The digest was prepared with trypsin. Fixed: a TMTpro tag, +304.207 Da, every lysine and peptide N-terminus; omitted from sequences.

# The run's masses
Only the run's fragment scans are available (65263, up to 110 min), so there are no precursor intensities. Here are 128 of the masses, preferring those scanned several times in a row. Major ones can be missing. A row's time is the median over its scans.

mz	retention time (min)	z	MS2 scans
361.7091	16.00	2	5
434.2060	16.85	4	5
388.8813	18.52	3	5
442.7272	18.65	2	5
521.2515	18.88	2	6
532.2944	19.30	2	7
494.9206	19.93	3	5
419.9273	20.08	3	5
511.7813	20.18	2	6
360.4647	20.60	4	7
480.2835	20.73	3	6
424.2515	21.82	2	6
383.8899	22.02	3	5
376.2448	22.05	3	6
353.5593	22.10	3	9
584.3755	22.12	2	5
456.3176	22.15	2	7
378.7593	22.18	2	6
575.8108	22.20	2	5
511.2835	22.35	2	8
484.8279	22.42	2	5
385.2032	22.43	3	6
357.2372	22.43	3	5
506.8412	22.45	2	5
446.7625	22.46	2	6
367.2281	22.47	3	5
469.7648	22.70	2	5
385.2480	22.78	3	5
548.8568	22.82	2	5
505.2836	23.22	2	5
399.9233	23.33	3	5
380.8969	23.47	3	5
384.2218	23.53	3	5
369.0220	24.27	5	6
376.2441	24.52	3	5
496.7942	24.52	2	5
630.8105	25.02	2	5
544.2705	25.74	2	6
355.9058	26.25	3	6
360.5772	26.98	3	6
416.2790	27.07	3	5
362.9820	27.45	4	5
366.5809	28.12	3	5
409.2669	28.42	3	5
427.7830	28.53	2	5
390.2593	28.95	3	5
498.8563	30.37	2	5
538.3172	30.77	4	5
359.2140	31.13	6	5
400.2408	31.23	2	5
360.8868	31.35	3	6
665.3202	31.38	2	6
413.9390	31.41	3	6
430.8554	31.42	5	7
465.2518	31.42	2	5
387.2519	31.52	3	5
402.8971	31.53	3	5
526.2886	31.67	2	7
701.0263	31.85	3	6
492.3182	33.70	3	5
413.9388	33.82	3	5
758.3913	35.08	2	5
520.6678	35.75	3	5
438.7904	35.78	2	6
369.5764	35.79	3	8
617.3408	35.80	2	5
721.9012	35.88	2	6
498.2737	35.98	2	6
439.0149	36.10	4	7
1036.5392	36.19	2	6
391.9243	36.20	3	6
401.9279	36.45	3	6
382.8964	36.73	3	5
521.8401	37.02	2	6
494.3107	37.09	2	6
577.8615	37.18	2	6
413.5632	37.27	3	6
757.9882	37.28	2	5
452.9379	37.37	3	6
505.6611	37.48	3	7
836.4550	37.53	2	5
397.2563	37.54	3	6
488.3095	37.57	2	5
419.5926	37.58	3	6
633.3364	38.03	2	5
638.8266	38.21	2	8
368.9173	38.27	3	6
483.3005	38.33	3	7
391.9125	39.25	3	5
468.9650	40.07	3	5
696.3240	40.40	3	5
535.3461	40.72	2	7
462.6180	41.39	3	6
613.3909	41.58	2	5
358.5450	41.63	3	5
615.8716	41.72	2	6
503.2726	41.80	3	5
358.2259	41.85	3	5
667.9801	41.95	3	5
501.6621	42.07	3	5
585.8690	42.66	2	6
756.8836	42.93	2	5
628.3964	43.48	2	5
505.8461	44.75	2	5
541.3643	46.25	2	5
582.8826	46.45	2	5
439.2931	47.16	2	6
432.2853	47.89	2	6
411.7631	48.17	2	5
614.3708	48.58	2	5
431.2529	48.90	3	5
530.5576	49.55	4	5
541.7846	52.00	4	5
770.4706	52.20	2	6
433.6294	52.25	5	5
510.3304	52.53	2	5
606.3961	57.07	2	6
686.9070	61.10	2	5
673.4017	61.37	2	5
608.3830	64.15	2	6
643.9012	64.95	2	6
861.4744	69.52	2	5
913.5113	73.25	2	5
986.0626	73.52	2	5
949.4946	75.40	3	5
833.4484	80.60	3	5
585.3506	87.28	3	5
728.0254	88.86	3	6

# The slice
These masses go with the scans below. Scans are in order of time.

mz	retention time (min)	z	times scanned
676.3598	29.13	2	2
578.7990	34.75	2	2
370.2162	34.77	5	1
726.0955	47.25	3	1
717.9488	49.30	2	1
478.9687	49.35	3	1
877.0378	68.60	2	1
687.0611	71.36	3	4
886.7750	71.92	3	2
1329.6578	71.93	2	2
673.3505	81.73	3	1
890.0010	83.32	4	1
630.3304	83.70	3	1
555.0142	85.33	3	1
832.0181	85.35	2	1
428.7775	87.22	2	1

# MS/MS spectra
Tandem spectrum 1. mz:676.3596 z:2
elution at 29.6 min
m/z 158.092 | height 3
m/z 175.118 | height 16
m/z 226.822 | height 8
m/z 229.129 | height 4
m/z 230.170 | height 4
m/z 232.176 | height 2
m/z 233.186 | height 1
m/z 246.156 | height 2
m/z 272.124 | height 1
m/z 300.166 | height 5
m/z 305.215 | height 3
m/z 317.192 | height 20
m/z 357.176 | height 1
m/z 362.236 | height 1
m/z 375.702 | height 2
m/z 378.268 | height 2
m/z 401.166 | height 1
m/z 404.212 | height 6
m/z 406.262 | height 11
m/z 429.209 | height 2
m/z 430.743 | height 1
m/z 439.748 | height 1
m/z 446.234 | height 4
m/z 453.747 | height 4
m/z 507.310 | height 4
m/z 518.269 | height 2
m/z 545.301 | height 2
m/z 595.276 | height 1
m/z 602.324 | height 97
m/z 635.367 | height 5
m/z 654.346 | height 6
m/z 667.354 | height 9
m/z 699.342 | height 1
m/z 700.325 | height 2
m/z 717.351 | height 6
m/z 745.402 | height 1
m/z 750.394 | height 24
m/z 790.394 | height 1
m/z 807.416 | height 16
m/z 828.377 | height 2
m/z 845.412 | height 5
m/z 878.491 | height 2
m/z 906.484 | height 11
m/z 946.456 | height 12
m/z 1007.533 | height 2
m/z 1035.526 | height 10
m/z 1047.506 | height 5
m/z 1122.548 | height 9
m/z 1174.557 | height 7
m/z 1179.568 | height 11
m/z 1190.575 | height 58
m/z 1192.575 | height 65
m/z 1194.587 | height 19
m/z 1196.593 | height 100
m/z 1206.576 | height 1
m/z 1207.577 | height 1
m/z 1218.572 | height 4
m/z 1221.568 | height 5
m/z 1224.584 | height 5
Candidate: TTQDGVEAAR
Assignment confidence: 99%
Ions assigned: 175.118 [y1+], 246.156 [y2+], 317.192 [y3+], 446.234 [y4+], 545.301 [y5+], 602.324 [y6+], 717.351 [y7+], 845.412 [y8+], 946.456 [y9+], 406.262 [b1+], 507.310 [b2+], 635.367 [b3+], 750.394 [b4+], 807.416 [b5+], 906.484 [b6+], 1035.526 [b7+], 158.092 [y1-NH3+], 229.129 [y2-NH3+], 300.166 [y3-NH3+], 429.209 [y4-NH3+], 699.342 [y7-H2O+], 700.325 [y7-NH3+], 828.377 [y8-NH3+], 790.394 [b5-NH3+], 378.268 [a1+], 878.491 [a6+], 1007.533 [a7+], 667.354 [prec-H2O++], 272.124 [DGV internal], 357.176 [GVEA internal], 401.166 [DGVE internal], 305.215 [intact tag]

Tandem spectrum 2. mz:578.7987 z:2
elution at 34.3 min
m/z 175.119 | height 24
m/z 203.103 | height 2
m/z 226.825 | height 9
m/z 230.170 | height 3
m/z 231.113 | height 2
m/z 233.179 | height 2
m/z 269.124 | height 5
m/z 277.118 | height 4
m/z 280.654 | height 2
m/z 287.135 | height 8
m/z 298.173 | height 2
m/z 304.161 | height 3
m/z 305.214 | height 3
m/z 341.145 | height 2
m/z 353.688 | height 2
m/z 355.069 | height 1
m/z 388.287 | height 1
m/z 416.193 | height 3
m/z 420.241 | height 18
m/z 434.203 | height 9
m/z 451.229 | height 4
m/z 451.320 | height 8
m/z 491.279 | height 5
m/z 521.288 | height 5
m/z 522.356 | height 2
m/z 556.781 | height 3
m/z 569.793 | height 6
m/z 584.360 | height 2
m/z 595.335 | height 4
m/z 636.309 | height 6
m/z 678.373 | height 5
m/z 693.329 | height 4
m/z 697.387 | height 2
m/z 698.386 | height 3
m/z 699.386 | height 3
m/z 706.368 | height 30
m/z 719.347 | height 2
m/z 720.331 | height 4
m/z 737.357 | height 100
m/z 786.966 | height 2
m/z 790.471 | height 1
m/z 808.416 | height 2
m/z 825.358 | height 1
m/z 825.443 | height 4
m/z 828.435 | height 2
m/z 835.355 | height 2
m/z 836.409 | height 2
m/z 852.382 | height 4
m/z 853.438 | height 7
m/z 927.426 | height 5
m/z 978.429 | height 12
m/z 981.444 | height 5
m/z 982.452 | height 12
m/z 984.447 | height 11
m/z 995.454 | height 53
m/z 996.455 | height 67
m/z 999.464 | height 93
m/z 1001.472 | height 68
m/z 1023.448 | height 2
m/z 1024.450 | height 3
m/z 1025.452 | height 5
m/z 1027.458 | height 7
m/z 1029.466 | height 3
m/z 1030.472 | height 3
Candidate: DTGQFER
Assignment confidence: 98%
Ions assigned: 175.119 [y1+], 304.161 [y2+], 451.229 [y3+], 636.309 [y5+], 737.357 [y6+], 420.241 [b1+], 521.288 [b2+], 706.368 [b4+], 853.438 [b5+], 287.135 [y2-NH3+], 434.203 [y3-NH3+], 719.347 [y6-H2O+], 720.331 [y6-NH3+], 836.409 [b5-NH3+], 678.373 [a4+], 825.443 [a5+], 569.793 [prec-H2O++], 305.214 [intact tag]

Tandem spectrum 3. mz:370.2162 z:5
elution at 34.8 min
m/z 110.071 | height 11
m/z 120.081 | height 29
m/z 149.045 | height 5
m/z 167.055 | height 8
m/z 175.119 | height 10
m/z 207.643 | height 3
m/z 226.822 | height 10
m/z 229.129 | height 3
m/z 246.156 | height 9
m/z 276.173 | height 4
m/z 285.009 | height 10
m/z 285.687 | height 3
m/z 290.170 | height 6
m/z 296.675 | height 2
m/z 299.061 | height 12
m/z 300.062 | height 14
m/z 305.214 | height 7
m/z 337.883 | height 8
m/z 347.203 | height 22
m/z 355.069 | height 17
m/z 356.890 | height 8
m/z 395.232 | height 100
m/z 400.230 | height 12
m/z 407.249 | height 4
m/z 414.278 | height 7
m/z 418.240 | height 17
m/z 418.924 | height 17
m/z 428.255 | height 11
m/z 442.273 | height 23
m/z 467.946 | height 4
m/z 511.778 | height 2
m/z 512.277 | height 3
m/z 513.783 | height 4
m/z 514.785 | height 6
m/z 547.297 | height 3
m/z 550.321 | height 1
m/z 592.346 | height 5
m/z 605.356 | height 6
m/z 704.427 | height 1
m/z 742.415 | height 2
Candidate: HHKGDVFATAR
Assignment confidence: 99%
Ions assigned: 175.119 [y1+], 246.156 [y2+], 347.203 [y3+], 418.240 [y4+], 442.273 [b1+], 290.170 [b2++], 337.883 [b3+++], 356.890 [b4+++], 592.346 [b5++], 395.232 [b5+++], 428.255 [b6+++], 229.129 [y2-NH3+], 400.230 [y4-H2O+], 547.297 [y5-H2O+], 742.415 [b8-NH3++], 414.278 [a1+], 605.356 [KGD internal], 704.427 [KGDV internal], 110.071 [immonium H], 120.081 [immonium F], 305.214 [intact tag]

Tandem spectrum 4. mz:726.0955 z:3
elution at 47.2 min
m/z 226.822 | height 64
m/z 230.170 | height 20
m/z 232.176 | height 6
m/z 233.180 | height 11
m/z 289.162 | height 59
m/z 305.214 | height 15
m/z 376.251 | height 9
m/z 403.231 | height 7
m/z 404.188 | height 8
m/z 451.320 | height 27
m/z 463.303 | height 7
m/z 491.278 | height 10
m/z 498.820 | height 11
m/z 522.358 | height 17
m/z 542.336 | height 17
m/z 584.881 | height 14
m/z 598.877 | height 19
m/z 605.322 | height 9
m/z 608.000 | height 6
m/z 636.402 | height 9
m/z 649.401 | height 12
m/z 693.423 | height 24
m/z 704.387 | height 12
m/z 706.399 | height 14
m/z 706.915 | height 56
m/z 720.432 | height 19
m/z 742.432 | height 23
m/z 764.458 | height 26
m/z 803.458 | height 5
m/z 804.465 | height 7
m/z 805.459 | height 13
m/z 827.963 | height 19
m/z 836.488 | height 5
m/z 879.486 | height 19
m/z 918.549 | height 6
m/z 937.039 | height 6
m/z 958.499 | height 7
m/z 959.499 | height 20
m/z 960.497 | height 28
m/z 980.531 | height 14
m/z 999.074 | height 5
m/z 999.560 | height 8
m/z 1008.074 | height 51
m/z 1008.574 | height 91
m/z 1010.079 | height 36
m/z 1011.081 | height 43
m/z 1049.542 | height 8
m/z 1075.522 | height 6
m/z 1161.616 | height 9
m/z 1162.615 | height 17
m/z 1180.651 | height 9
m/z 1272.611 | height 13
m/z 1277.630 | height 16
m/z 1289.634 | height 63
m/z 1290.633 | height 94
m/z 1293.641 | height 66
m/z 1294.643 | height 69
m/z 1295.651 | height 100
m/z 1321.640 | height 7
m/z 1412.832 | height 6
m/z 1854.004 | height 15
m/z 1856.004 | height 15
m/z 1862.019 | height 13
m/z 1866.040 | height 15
Candidate: SKTASLTDAGNAK
Assignment confidence: 99%
Ions assigned: 451.320 [y1+], 522.358 [y2+], 636.402 [y3+], 693.423 [y4+], 764.458 [y5+], 879.486 [y6+], 980.531 [y7+], 1180.651 [y9+], 463.303 [b3++], 498.820 [b4++], 542.336 [b5++], 598.877 [b6++], 649.401 [b7++], 1412.832 [b8+], 706.915 [b8++], 742.432 [b9++], 827.963 [b11++], 305.214 [intact tag]

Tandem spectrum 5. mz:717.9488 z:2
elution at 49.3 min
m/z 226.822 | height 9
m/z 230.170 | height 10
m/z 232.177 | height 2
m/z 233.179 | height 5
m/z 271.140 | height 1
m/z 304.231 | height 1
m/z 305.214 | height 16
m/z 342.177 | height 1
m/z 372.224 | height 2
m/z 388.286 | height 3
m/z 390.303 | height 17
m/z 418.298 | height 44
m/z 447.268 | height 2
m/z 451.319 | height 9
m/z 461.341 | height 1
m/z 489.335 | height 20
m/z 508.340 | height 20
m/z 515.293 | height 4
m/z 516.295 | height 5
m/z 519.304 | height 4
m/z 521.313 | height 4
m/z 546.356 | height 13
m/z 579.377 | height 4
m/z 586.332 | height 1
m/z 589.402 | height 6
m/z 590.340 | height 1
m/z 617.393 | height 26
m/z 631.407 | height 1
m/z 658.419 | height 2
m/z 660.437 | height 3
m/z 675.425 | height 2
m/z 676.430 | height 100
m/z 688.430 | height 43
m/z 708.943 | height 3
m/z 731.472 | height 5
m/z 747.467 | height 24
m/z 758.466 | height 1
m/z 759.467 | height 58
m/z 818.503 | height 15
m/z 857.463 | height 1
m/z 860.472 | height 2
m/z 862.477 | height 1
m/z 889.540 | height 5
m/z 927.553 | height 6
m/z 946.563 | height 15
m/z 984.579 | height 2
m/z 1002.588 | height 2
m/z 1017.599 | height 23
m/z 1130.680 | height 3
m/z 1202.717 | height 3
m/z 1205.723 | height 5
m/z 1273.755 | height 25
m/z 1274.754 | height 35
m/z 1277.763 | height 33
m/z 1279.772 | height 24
Candidate: IAGAAAPAGK
Assignment confidence: 99%
Ions assigned: 451.319 [y1+], 508.340 [y2+], 579.377 [y3+], 676.430 [y4+], 747.467 [y5+], 818.503 [y6+], 889.540 [y7+], 946.563 [y8+], 1017.599 [y9+], 418.298 [b1+], 489.335 [b2+], 546.356 [b3+], 617.393 [b4+], 688.430 [b5+], 759.467 [b6+], 927.553 [b8+], 984.579 [b9+], 658.419 [y4-H2O+], 390.303 [a1+], 461.341 [a2+], 589.402 [a4+], 660.437 [a5+], 731.472 [a6+], 708.943 [prec-H2O++], 271.140 [AGAA internal], 305.214 [intact tag]

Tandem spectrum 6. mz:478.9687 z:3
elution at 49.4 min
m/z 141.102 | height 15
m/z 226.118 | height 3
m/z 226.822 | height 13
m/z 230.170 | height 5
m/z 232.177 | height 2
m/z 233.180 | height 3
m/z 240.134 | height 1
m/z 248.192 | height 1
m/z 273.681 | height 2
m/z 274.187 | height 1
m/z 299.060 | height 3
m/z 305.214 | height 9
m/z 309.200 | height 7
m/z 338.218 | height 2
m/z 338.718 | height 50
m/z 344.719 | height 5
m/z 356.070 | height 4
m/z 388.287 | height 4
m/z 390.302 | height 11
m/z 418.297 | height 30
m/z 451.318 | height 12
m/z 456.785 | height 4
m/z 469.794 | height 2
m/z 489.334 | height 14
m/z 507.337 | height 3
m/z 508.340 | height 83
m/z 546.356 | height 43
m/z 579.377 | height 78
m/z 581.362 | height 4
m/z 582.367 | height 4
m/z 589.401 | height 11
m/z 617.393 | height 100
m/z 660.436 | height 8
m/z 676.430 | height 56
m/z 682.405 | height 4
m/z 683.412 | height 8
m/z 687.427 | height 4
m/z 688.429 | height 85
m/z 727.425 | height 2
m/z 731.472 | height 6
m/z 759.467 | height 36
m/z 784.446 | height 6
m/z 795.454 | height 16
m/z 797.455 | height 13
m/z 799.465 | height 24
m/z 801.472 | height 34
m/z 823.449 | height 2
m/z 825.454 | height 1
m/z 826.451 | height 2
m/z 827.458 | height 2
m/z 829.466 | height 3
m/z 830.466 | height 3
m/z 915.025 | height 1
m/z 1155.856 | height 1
Same neutral mass as scan 5, at another charge and at about the same time. The peaks in common include that scan's b3+, b4+, b5+, b6+, y1+, y2+, y3+ and y4+.
Candidate: IAGAAAPAGK
Assignment confidence: 99%
Ions assigned: 451.318 [y1+], 508.340 [y2+], 579.377 [y3+], 676.430 [y4+], 338.718 [y4++], 418.297 [b1+], 489.334 [b2+], 546.356 [b3+], 617.393 [b4+], 688.429 [b5+], 759.467 [b6+], 801.472 [y6-NH3+], 390.302 [a1+], 589.401 [a4+], 660.436 [a5+], 731.472 [a6+], 226.118 [PAG internal], 240.134 [AAP internal], 305.214 [intact tag]

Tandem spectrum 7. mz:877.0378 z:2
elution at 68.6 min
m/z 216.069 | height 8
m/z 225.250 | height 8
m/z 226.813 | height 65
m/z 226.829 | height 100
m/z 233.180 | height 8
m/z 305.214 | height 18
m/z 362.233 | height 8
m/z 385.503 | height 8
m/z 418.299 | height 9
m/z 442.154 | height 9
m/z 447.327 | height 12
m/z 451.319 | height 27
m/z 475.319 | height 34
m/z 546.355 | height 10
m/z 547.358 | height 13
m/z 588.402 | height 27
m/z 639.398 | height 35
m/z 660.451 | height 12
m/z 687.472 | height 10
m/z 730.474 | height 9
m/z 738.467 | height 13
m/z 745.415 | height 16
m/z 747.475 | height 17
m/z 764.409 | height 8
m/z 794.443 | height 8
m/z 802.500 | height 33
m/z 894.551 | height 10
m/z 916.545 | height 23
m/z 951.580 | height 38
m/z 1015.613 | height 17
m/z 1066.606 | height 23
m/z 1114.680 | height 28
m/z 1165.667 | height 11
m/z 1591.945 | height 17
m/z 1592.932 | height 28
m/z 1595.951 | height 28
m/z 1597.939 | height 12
Candidate: GLIVDGGVVSTK
Assignment confidence: 99%
Ions assigned: 451.319 [y1+], 639.398 [y3+], 738.467 [y4+], 894.551 [y6+], 951.580 [y7+], 1066.606 [y8+], 1165.667 [y9+], 362.233 [b1+], 475.319 [b2+], 588.402 [b3+], 687.472 [b4+], 802.500 [b5+], 916.545 [b7+], 1015.613 [b8+], 1114.680 [b9+], 447.327 [a2+], 305.214 [intact tag]

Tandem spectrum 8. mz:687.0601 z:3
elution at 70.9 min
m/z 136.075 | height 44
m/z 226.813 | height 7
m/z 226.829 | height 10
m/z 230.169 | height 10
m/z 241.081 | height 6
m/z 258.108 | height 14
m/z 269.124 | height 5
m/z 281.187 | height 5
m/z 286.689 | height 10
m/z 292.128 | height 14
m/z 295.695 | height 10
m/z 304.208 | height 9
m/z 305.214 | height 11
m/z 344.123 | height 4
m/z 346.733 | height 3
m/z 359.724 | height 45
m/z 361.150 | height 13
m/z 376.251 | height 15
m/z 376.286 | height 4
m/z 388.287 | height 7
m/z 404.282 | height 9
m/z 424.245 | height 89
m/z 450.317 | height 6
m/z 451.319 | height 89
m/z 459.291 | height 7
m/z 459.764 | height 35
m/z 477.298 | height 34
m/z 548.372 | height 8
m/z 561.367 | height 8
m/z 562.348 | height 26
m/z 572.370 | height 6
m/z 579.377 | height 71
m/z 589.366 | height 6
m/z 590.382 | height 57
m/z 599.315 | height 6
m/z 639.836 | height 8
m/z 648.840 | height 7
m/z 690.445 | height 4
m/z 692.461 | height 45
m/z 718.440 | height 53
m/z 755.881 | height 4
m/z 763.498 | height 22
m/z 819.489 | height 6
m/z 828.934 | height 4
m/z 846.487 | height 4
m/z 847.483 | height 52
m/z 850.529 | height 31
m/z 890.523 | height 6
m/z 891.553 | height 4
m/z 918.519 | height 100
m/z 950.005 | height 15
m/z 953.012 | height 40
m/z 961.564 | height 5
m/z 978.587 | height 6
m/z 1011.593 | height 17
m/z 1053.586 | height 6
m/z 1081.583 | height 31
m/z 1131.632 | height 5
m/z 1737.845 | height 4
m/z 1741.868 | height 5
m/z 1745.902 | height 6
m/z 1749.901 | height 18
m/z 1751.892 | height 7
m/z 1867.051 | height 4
Candidate: ATLQEAYQSALQK
Assignment confidence: 99%
Ions assigned: 451.319 [y1+], 579.377 [y2+], 692.461 [y3+], 346.733 [y3++], 763.498 [y4+], 850.529 [y5+], 978.587 [y6+], 376.251 [b1+], 477.298 [b2+], 590.382 [b3+], 718.440 [b4+], 847.483 [b5+], 918.519 [b6+], 1081.583 [b7+], 561.367 [y2-H2O+], 562.348 [y2-NH3+], 961.564 [y6-NH3+], 459.291 [b2-H2O+], 572.370 [b3-H2O+], 690.445 [a4+], 819.489 [a5+], 890.523 [a6+], 1053.586 [a7+], 258.108 [QE internal], 292.128 [YQ internal], 136.075 [immonium Y], 305.214 [intact tag]

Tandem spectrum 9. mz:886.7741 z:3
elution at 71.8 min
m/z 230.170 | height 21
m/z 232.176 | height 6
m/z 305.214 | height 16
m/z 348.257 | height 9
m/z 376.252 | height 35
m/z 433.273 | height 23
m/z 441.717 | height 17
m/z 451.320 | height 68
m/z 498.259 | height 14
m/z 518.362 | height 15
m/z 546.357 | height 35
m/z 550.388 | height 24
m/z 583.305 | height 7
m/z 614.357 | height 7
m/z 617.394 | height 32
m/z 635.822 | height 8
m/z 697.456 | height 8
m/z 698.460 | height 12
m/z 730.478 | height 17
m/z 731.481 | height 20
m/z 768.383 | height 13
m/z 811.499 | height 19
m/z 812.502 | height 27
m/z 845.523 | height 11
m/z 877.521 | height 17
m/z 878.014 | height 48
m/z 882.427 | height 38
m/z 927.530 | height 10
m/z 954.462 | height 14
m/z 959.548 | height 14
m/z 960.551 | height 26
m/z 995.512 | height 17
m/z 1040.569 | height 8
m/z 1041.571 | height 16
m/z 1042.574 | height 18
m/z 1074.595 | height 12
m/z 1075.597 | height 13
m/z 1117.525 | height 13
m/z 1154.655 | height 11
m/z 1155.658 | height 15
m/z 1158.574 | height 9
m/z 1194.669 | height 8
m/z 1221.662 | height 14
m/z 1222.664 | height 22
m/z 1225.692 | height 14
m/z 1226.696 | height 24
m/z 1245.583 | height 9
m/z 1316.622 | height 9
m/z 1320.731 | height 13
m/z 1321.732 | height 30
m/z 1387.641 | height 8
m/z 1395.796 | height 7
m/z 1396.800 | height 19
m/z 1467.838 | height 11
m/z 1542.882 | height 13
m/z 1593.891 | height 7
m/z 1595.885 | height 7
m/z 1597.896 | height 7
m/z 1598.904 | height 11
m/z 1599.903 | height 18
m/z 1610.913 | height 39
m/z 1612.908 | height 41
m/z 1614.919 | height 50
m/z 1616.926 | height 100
Candidate: YDANNIYLAAQYTQTYNATR
Assignment confidence: 90%
Ions assigned: 954.462 [y8+], 1117.525 [y9+], 1245.583 [y10+], 1316.622 [y11+], 583.305 [b2+], 768.383 [b4+], 882.427 [b5+], 995.512 [b6+], 1158.574 [b7+], 305.214 [intact tag]
Probably mixed in: AGIALNDNFVK [z=2] - 433.273 [b2+], 451.320 [y1+], 546.357 [b3+], 550.388 [y2+], 617.394 [b4+], 697.456 [y3+], 730.478 [b5+], 811.499 [y4+], 959.548 [b7+], 1040.569 [y6+]

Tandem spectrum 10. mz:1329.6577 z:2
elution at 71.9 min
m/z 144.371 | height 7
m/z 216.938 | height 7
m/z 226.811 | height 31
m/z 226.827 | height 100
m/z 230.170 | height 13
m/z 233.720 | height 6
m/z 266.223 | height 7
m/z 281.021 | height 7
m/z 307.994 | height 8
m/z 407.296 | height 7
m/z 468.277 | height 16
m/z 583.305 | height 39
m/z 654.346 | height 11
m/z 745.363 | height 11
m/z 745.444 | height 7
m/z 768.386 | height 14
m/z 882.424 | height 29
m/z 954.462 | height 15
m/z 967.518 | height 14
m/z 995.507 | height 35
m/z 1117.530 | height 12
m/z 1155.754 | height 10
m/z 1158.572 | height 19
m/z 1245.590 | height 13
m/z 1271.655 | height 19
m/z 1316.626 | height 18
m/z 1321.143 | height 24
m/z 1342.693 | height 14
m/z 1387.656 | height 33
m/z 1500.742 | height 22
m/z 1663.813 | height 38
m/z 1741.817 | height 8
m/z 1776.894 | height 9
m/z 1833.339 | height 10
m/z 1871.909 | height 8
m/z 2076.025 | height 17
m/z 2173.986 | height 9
The same neutral mass as scan 9, at another charge and at about the same time. Recurring here: that scan's b4+, b5+, b6+, b7+, y8+, y9+, y10+ and y11+.
Candidate: YDANNIYLAAQYTQTYNATR
Assignment confidence: 99%
Ions assigned: 954.462 [y8+], 1117.530 [y9+], 1245.590 [y10+], 1316.626 [y11+], 1387.656 [y12+], 1500.742 [y13+], 1663.813 [y14+], 1776.894 [y15+], 2076.025 [y18+], 468.277 [b1+], 583.305 [b2+], 654.346 [b3+], 768.386 [b4+], 882.424 [b5+], 995.507 [b6+], 1158.572 [b7+], 1271.655 [b8+], 1342.693 [b9+], 2173.986 [y19-NH3+], 967.518 [a6+], 1321.143 [prec-NH3++]

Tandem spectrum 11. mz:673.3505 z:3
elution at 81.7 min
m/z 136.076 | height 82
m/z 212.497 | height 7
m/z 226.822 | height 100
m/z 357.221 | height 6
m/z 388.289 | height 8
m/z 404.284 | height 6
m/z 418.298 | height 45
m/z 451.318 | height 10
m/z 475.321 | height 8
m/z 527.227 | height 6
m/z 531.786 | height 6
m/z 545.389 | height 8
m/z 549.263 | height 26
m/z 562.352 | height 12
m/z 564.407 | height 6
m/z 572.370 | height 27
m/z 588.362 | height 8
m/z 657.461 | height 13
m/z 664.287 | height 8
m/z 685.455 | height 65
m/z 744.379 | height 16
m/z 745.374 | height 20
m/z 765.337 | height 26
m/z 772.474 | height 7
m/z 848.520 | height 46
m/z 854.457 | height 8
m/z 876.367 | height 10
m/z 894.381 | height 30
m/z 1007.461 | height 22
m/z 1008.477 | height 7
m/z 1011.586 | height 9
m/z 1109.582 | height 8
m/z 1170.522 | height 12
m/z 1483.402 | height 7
Candidate: LPGLYYIETDSTGER
Assignment confidence: 99%
Ions assigned: 549.263 [y5+], 664.287 [y6+], 765.337 [y7+], 894.381 [y8+], 1007.461 [y9+], 1170.522 [y10+], 418.298 [b1+], 572.370 [b3+], 685.455 [b4+], 848.520 [b5+], 1011.586 [b6+], 876.367 [y8-H2O+], 657.461 [a4+], 136.076 [immonium Y]

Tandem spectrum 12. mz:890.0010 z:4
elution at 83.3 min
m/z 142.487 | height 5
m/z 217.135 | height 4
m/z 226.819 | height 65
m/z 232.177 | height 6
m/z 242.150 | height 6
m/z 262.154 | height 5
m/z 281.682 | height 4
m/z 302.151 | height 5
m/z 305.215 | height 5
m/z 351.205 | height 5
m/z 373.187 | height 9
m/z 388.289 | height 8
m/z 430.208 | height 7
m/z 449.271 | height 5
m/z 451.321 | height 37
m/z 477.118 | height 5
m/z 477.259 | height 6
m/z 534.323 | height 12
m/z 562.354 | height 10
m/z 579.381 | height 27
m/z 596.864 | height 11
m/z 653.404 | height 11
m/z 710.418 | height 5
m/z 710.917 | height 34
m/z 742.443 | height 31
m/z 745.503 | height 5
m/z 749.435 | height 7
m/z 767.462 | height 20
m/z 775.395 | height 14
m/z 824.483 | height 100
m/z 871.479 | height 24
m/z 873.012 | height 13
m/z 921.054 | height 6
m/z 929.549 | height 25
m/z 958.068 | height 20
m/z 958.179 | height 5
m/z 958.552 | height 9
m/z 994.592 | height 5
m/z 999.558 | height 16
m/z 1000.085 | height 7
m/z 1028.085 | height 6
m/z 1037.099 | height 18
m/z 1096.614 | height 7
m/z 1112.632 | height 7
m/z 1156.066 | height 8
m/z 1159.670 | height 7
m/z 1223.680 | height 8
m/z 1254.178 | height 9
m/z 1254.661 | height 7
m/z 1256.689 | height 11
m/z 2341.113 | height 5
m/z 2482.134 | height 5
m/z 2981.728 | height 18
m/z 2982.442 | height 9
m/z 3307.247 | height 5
Candidate: AGTPEKLDLNPIGTGPFQLQQ(+0.98)YQK
Assignment confidence: 95%
Ions assigned: 451.321 [y1+], 579.381 [y2+], 742.443 [y3+], 871.479 [y4+], 999.558 [y5+], 1112.632 [y6+], 534.323 [b3+], 596.864 [b6++], 653.404 [b7++], 710.917 [b8++], 767.462 [b9++], 824.483 [b10++], 873.012 [b11++], 929.549 [b12++], 958.068 [b13++], 1037.099 [b15++], 562.354 [y2-NH3+], 281.682 [y2-NH3++], 1000.085 [b14-NH3++], 1028.085 [b15-H2O++], 242.150 [QL internal], 302.151 [GPF internal], 373.187 [PFQ internal], 430.208 [GPFQ internal], 305.215 [intact tag]

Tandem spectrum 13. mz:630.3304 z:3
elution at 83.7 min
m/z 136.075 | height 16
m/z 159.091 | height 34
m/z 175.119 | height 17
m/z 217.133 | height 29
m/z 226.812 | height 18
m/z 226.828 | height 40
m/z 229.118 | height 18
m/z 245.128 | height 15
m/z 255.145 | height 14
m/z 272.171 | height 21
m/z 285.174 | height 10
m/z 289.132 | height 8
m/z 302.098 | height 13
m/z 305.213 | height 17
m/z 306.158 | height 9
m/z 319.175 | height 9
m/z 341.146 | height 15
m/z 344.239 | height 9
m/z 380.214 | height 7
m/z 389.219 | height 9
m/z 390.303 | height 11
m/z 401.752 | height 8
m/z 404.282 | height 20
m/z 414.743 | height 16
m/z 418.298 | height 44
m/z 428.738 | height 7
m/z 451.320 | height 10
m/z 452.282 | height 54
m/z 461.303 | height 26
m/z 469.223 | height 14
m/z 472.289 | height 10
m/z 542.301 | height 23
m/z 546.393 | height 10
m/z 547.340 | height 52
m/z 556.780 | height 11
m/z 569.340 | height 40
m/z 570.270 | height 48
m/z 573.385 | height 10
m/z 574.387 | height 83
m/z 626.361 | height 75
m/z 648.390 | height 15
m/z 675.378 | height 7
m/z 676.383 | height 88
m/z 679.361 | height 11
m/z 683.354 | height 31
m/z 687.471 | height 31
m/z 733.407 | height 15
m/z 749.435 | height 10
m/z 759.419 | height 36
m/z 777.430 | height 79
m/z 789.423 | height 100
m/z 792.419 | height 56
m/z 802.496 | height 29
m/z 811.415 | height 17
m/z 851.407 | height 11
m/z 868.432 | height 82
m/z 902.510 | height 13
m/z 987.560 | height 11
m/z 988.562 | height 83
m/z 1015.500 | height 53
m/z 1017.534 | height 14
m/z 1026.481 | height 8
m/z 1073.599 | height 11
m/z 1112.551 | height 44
Candidate: LQ(+0.98)ETPFGQLTYMR
Assignment confidence: 99%
Ions assigned: 175.119 [y1+], 306.158 [y2+], 469.223 [y3+], 570.270 [y4+], 683.354 [y5+], 811.415 [y6+], 868.432 [y7+], 1015.500 [y8+], 1112.551 [y9+], 556.780 [y9++], 418.298 [b1+], 547.340 [b2+], 676.383 [b3+], 777.430 [b4+], 289.132 [y2-NH3+], 851.407 [y7-NH3+], 759.419 [b4-H2O+], 390.303 [a1+], 648.390 [a3+], 749.435 [a4+], 136.075 [immonium Y], 305.213 [intact tag]

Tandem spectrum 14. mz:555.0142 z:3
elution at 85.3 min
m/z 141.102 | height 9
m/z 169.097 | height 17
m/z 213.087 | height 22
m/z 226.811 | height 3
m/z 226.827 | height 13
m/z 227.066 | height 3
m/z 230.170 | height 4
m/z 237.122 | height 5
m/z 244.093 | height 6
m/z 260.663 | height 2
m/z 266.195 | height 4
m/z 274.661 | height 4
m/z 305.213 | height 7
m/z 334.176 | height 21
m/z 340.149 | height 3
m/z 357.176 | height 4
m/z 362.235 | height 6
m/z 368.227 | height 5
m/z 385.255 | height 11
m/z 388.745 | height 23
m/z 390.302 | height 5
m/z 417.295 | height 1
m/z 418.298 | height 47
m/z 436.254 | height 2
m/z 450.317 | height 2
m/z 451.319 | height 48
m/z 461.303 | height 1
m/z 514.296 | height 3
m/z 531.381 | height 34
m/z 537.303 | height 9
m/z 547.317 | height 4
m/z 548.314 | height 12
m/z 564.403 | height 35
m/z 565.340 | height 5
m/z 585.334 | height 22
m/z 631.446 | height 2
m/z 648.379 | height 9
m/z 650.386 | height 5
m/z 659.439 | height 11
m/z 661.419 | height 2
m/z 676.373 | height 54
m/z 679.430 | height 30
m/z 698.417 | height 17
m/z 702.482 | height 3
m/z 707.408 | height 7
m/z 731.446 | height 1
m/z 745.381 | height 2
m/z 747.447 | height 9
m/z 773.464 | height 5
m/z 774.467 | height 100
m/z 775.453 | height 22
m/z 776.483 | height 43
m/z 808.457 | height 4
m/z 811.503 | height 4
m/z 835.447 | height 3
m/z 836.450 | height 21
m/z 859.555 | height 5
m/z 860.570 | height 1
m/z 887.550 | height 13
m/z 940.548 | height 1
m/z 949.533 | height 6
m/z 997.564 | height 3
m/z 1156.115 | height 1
Candidate: LLQDLPDLK
Assignment confidence: 99%
Ions assigned: 451.319 [y1+], 564.403 [y2+], 679.430 [y3+], 776.483 [y4+], 388.745 [y4++], 418.298 [b1+], 531.381 [b2+], 659.439 [b3+], 774.467 [b4+], 887.550 [b5+], 661.419 [y3-H2O+], 390.302 [a1+], 631.446 [a3+], 859.555 [a5+], 213.087 [PD internal], 244.093 [QD internal], 357.176 [LQD internal], 305.213 [intact tag]

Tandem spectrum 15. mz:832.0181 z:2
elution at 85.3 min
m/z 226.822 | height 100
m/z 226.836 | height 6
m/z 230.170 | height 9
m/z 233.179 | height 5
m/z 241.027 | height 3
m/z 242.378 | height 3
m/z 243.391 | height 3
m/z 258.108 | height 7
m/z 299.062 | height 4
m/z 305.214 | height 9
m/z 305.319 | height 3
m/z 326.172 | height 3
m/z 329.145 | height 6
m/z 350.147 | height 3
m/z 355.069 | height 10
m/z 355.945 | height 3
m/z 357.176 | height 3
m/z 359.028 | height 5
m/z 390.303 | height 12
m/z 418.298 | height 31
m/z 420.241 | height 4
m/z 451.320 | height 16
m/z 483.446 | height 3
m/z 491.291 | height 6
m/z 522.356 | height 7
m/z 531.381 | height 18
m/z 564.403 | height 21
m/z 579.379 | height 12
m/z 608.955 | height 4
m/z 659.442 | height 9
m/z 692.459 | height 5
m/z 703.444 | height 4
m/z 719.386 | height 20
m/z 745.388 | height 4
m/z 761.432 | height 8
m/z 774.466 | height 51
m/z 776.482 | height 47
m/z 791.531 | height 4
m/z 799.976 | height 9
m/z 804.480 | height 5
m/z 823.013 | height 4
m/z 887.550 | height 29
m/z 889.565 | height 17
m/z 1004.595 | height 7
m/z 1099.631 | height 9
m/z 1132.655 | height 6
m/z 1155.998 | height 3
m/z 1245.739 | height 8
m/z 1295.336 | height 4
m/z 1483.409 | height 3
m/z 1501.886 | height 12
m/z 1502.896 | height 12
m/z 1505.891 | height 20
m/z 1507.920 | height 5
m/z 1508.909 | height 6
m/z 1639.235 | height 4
The same neutral mass as scan 14, in a different charge state and at about the same time. Recurring here: that scan's b1+, b2+, b3+, b4+, b5+, y1+, y2+ and y4+.
Candidate: LLQDLPDLK
Assignment confidence: 99%
Ions assigned: 451.320 [y1+], 564.403 [y2+], 776.482 [y4+], 889.565 [y5+], 1004.595 [y6+], 1132.655 [y7+], 1245.739 [y8+], 418.298 [b1+], 531.381 [b2+], 659.442 [b3+], 774.466 [b4+], 887.550 [b5+], 1099.631 [b7+], 390.303 [a1+], 823.013 [prec-H2O++], 326.172 [DLP internal], 357.176 [LQD internal], 305.214 [intact tag]

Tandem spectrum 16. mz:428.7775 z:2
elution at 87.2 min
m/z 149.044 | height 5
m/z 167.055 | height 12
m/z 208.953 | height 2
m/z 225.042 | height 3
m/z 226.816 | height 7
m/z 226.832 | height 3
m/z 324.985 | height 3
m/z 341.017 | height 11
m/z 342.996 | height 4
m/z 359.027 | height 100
Candidate: no confident match

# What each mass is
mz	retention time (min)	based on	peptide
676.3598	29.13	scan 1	TTQDGVEAAR
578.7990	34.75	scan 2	DTGQFER
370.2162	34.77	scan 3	HHKGDVFATAR
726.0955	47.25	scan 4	SKTASLTDAGNAK
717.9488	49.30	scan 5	IAGAAAPAGK
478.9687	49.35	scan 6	IAGAAAPAGK
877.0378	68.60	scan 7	GLIVDGGVVSTK
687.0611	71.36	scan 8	ATLQEAYQSALQK
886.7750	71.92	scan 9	YDANNIYLAAQYTQTYNATR
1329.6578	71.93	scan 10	YDANNIYLAAQYTQTYNATR
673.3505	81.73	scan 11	LPGLYYIETDSTGER
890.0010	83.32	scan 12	AGTPEKLDLNPIGTGPFQLQQ(+0.98)YQK
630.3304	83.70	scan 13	LQ(+0.98)ETPFGQLTYMR
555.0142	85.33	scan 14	LLQDLPDLK
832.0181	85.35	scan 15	LLQDLPDLK
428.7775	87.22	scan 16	no label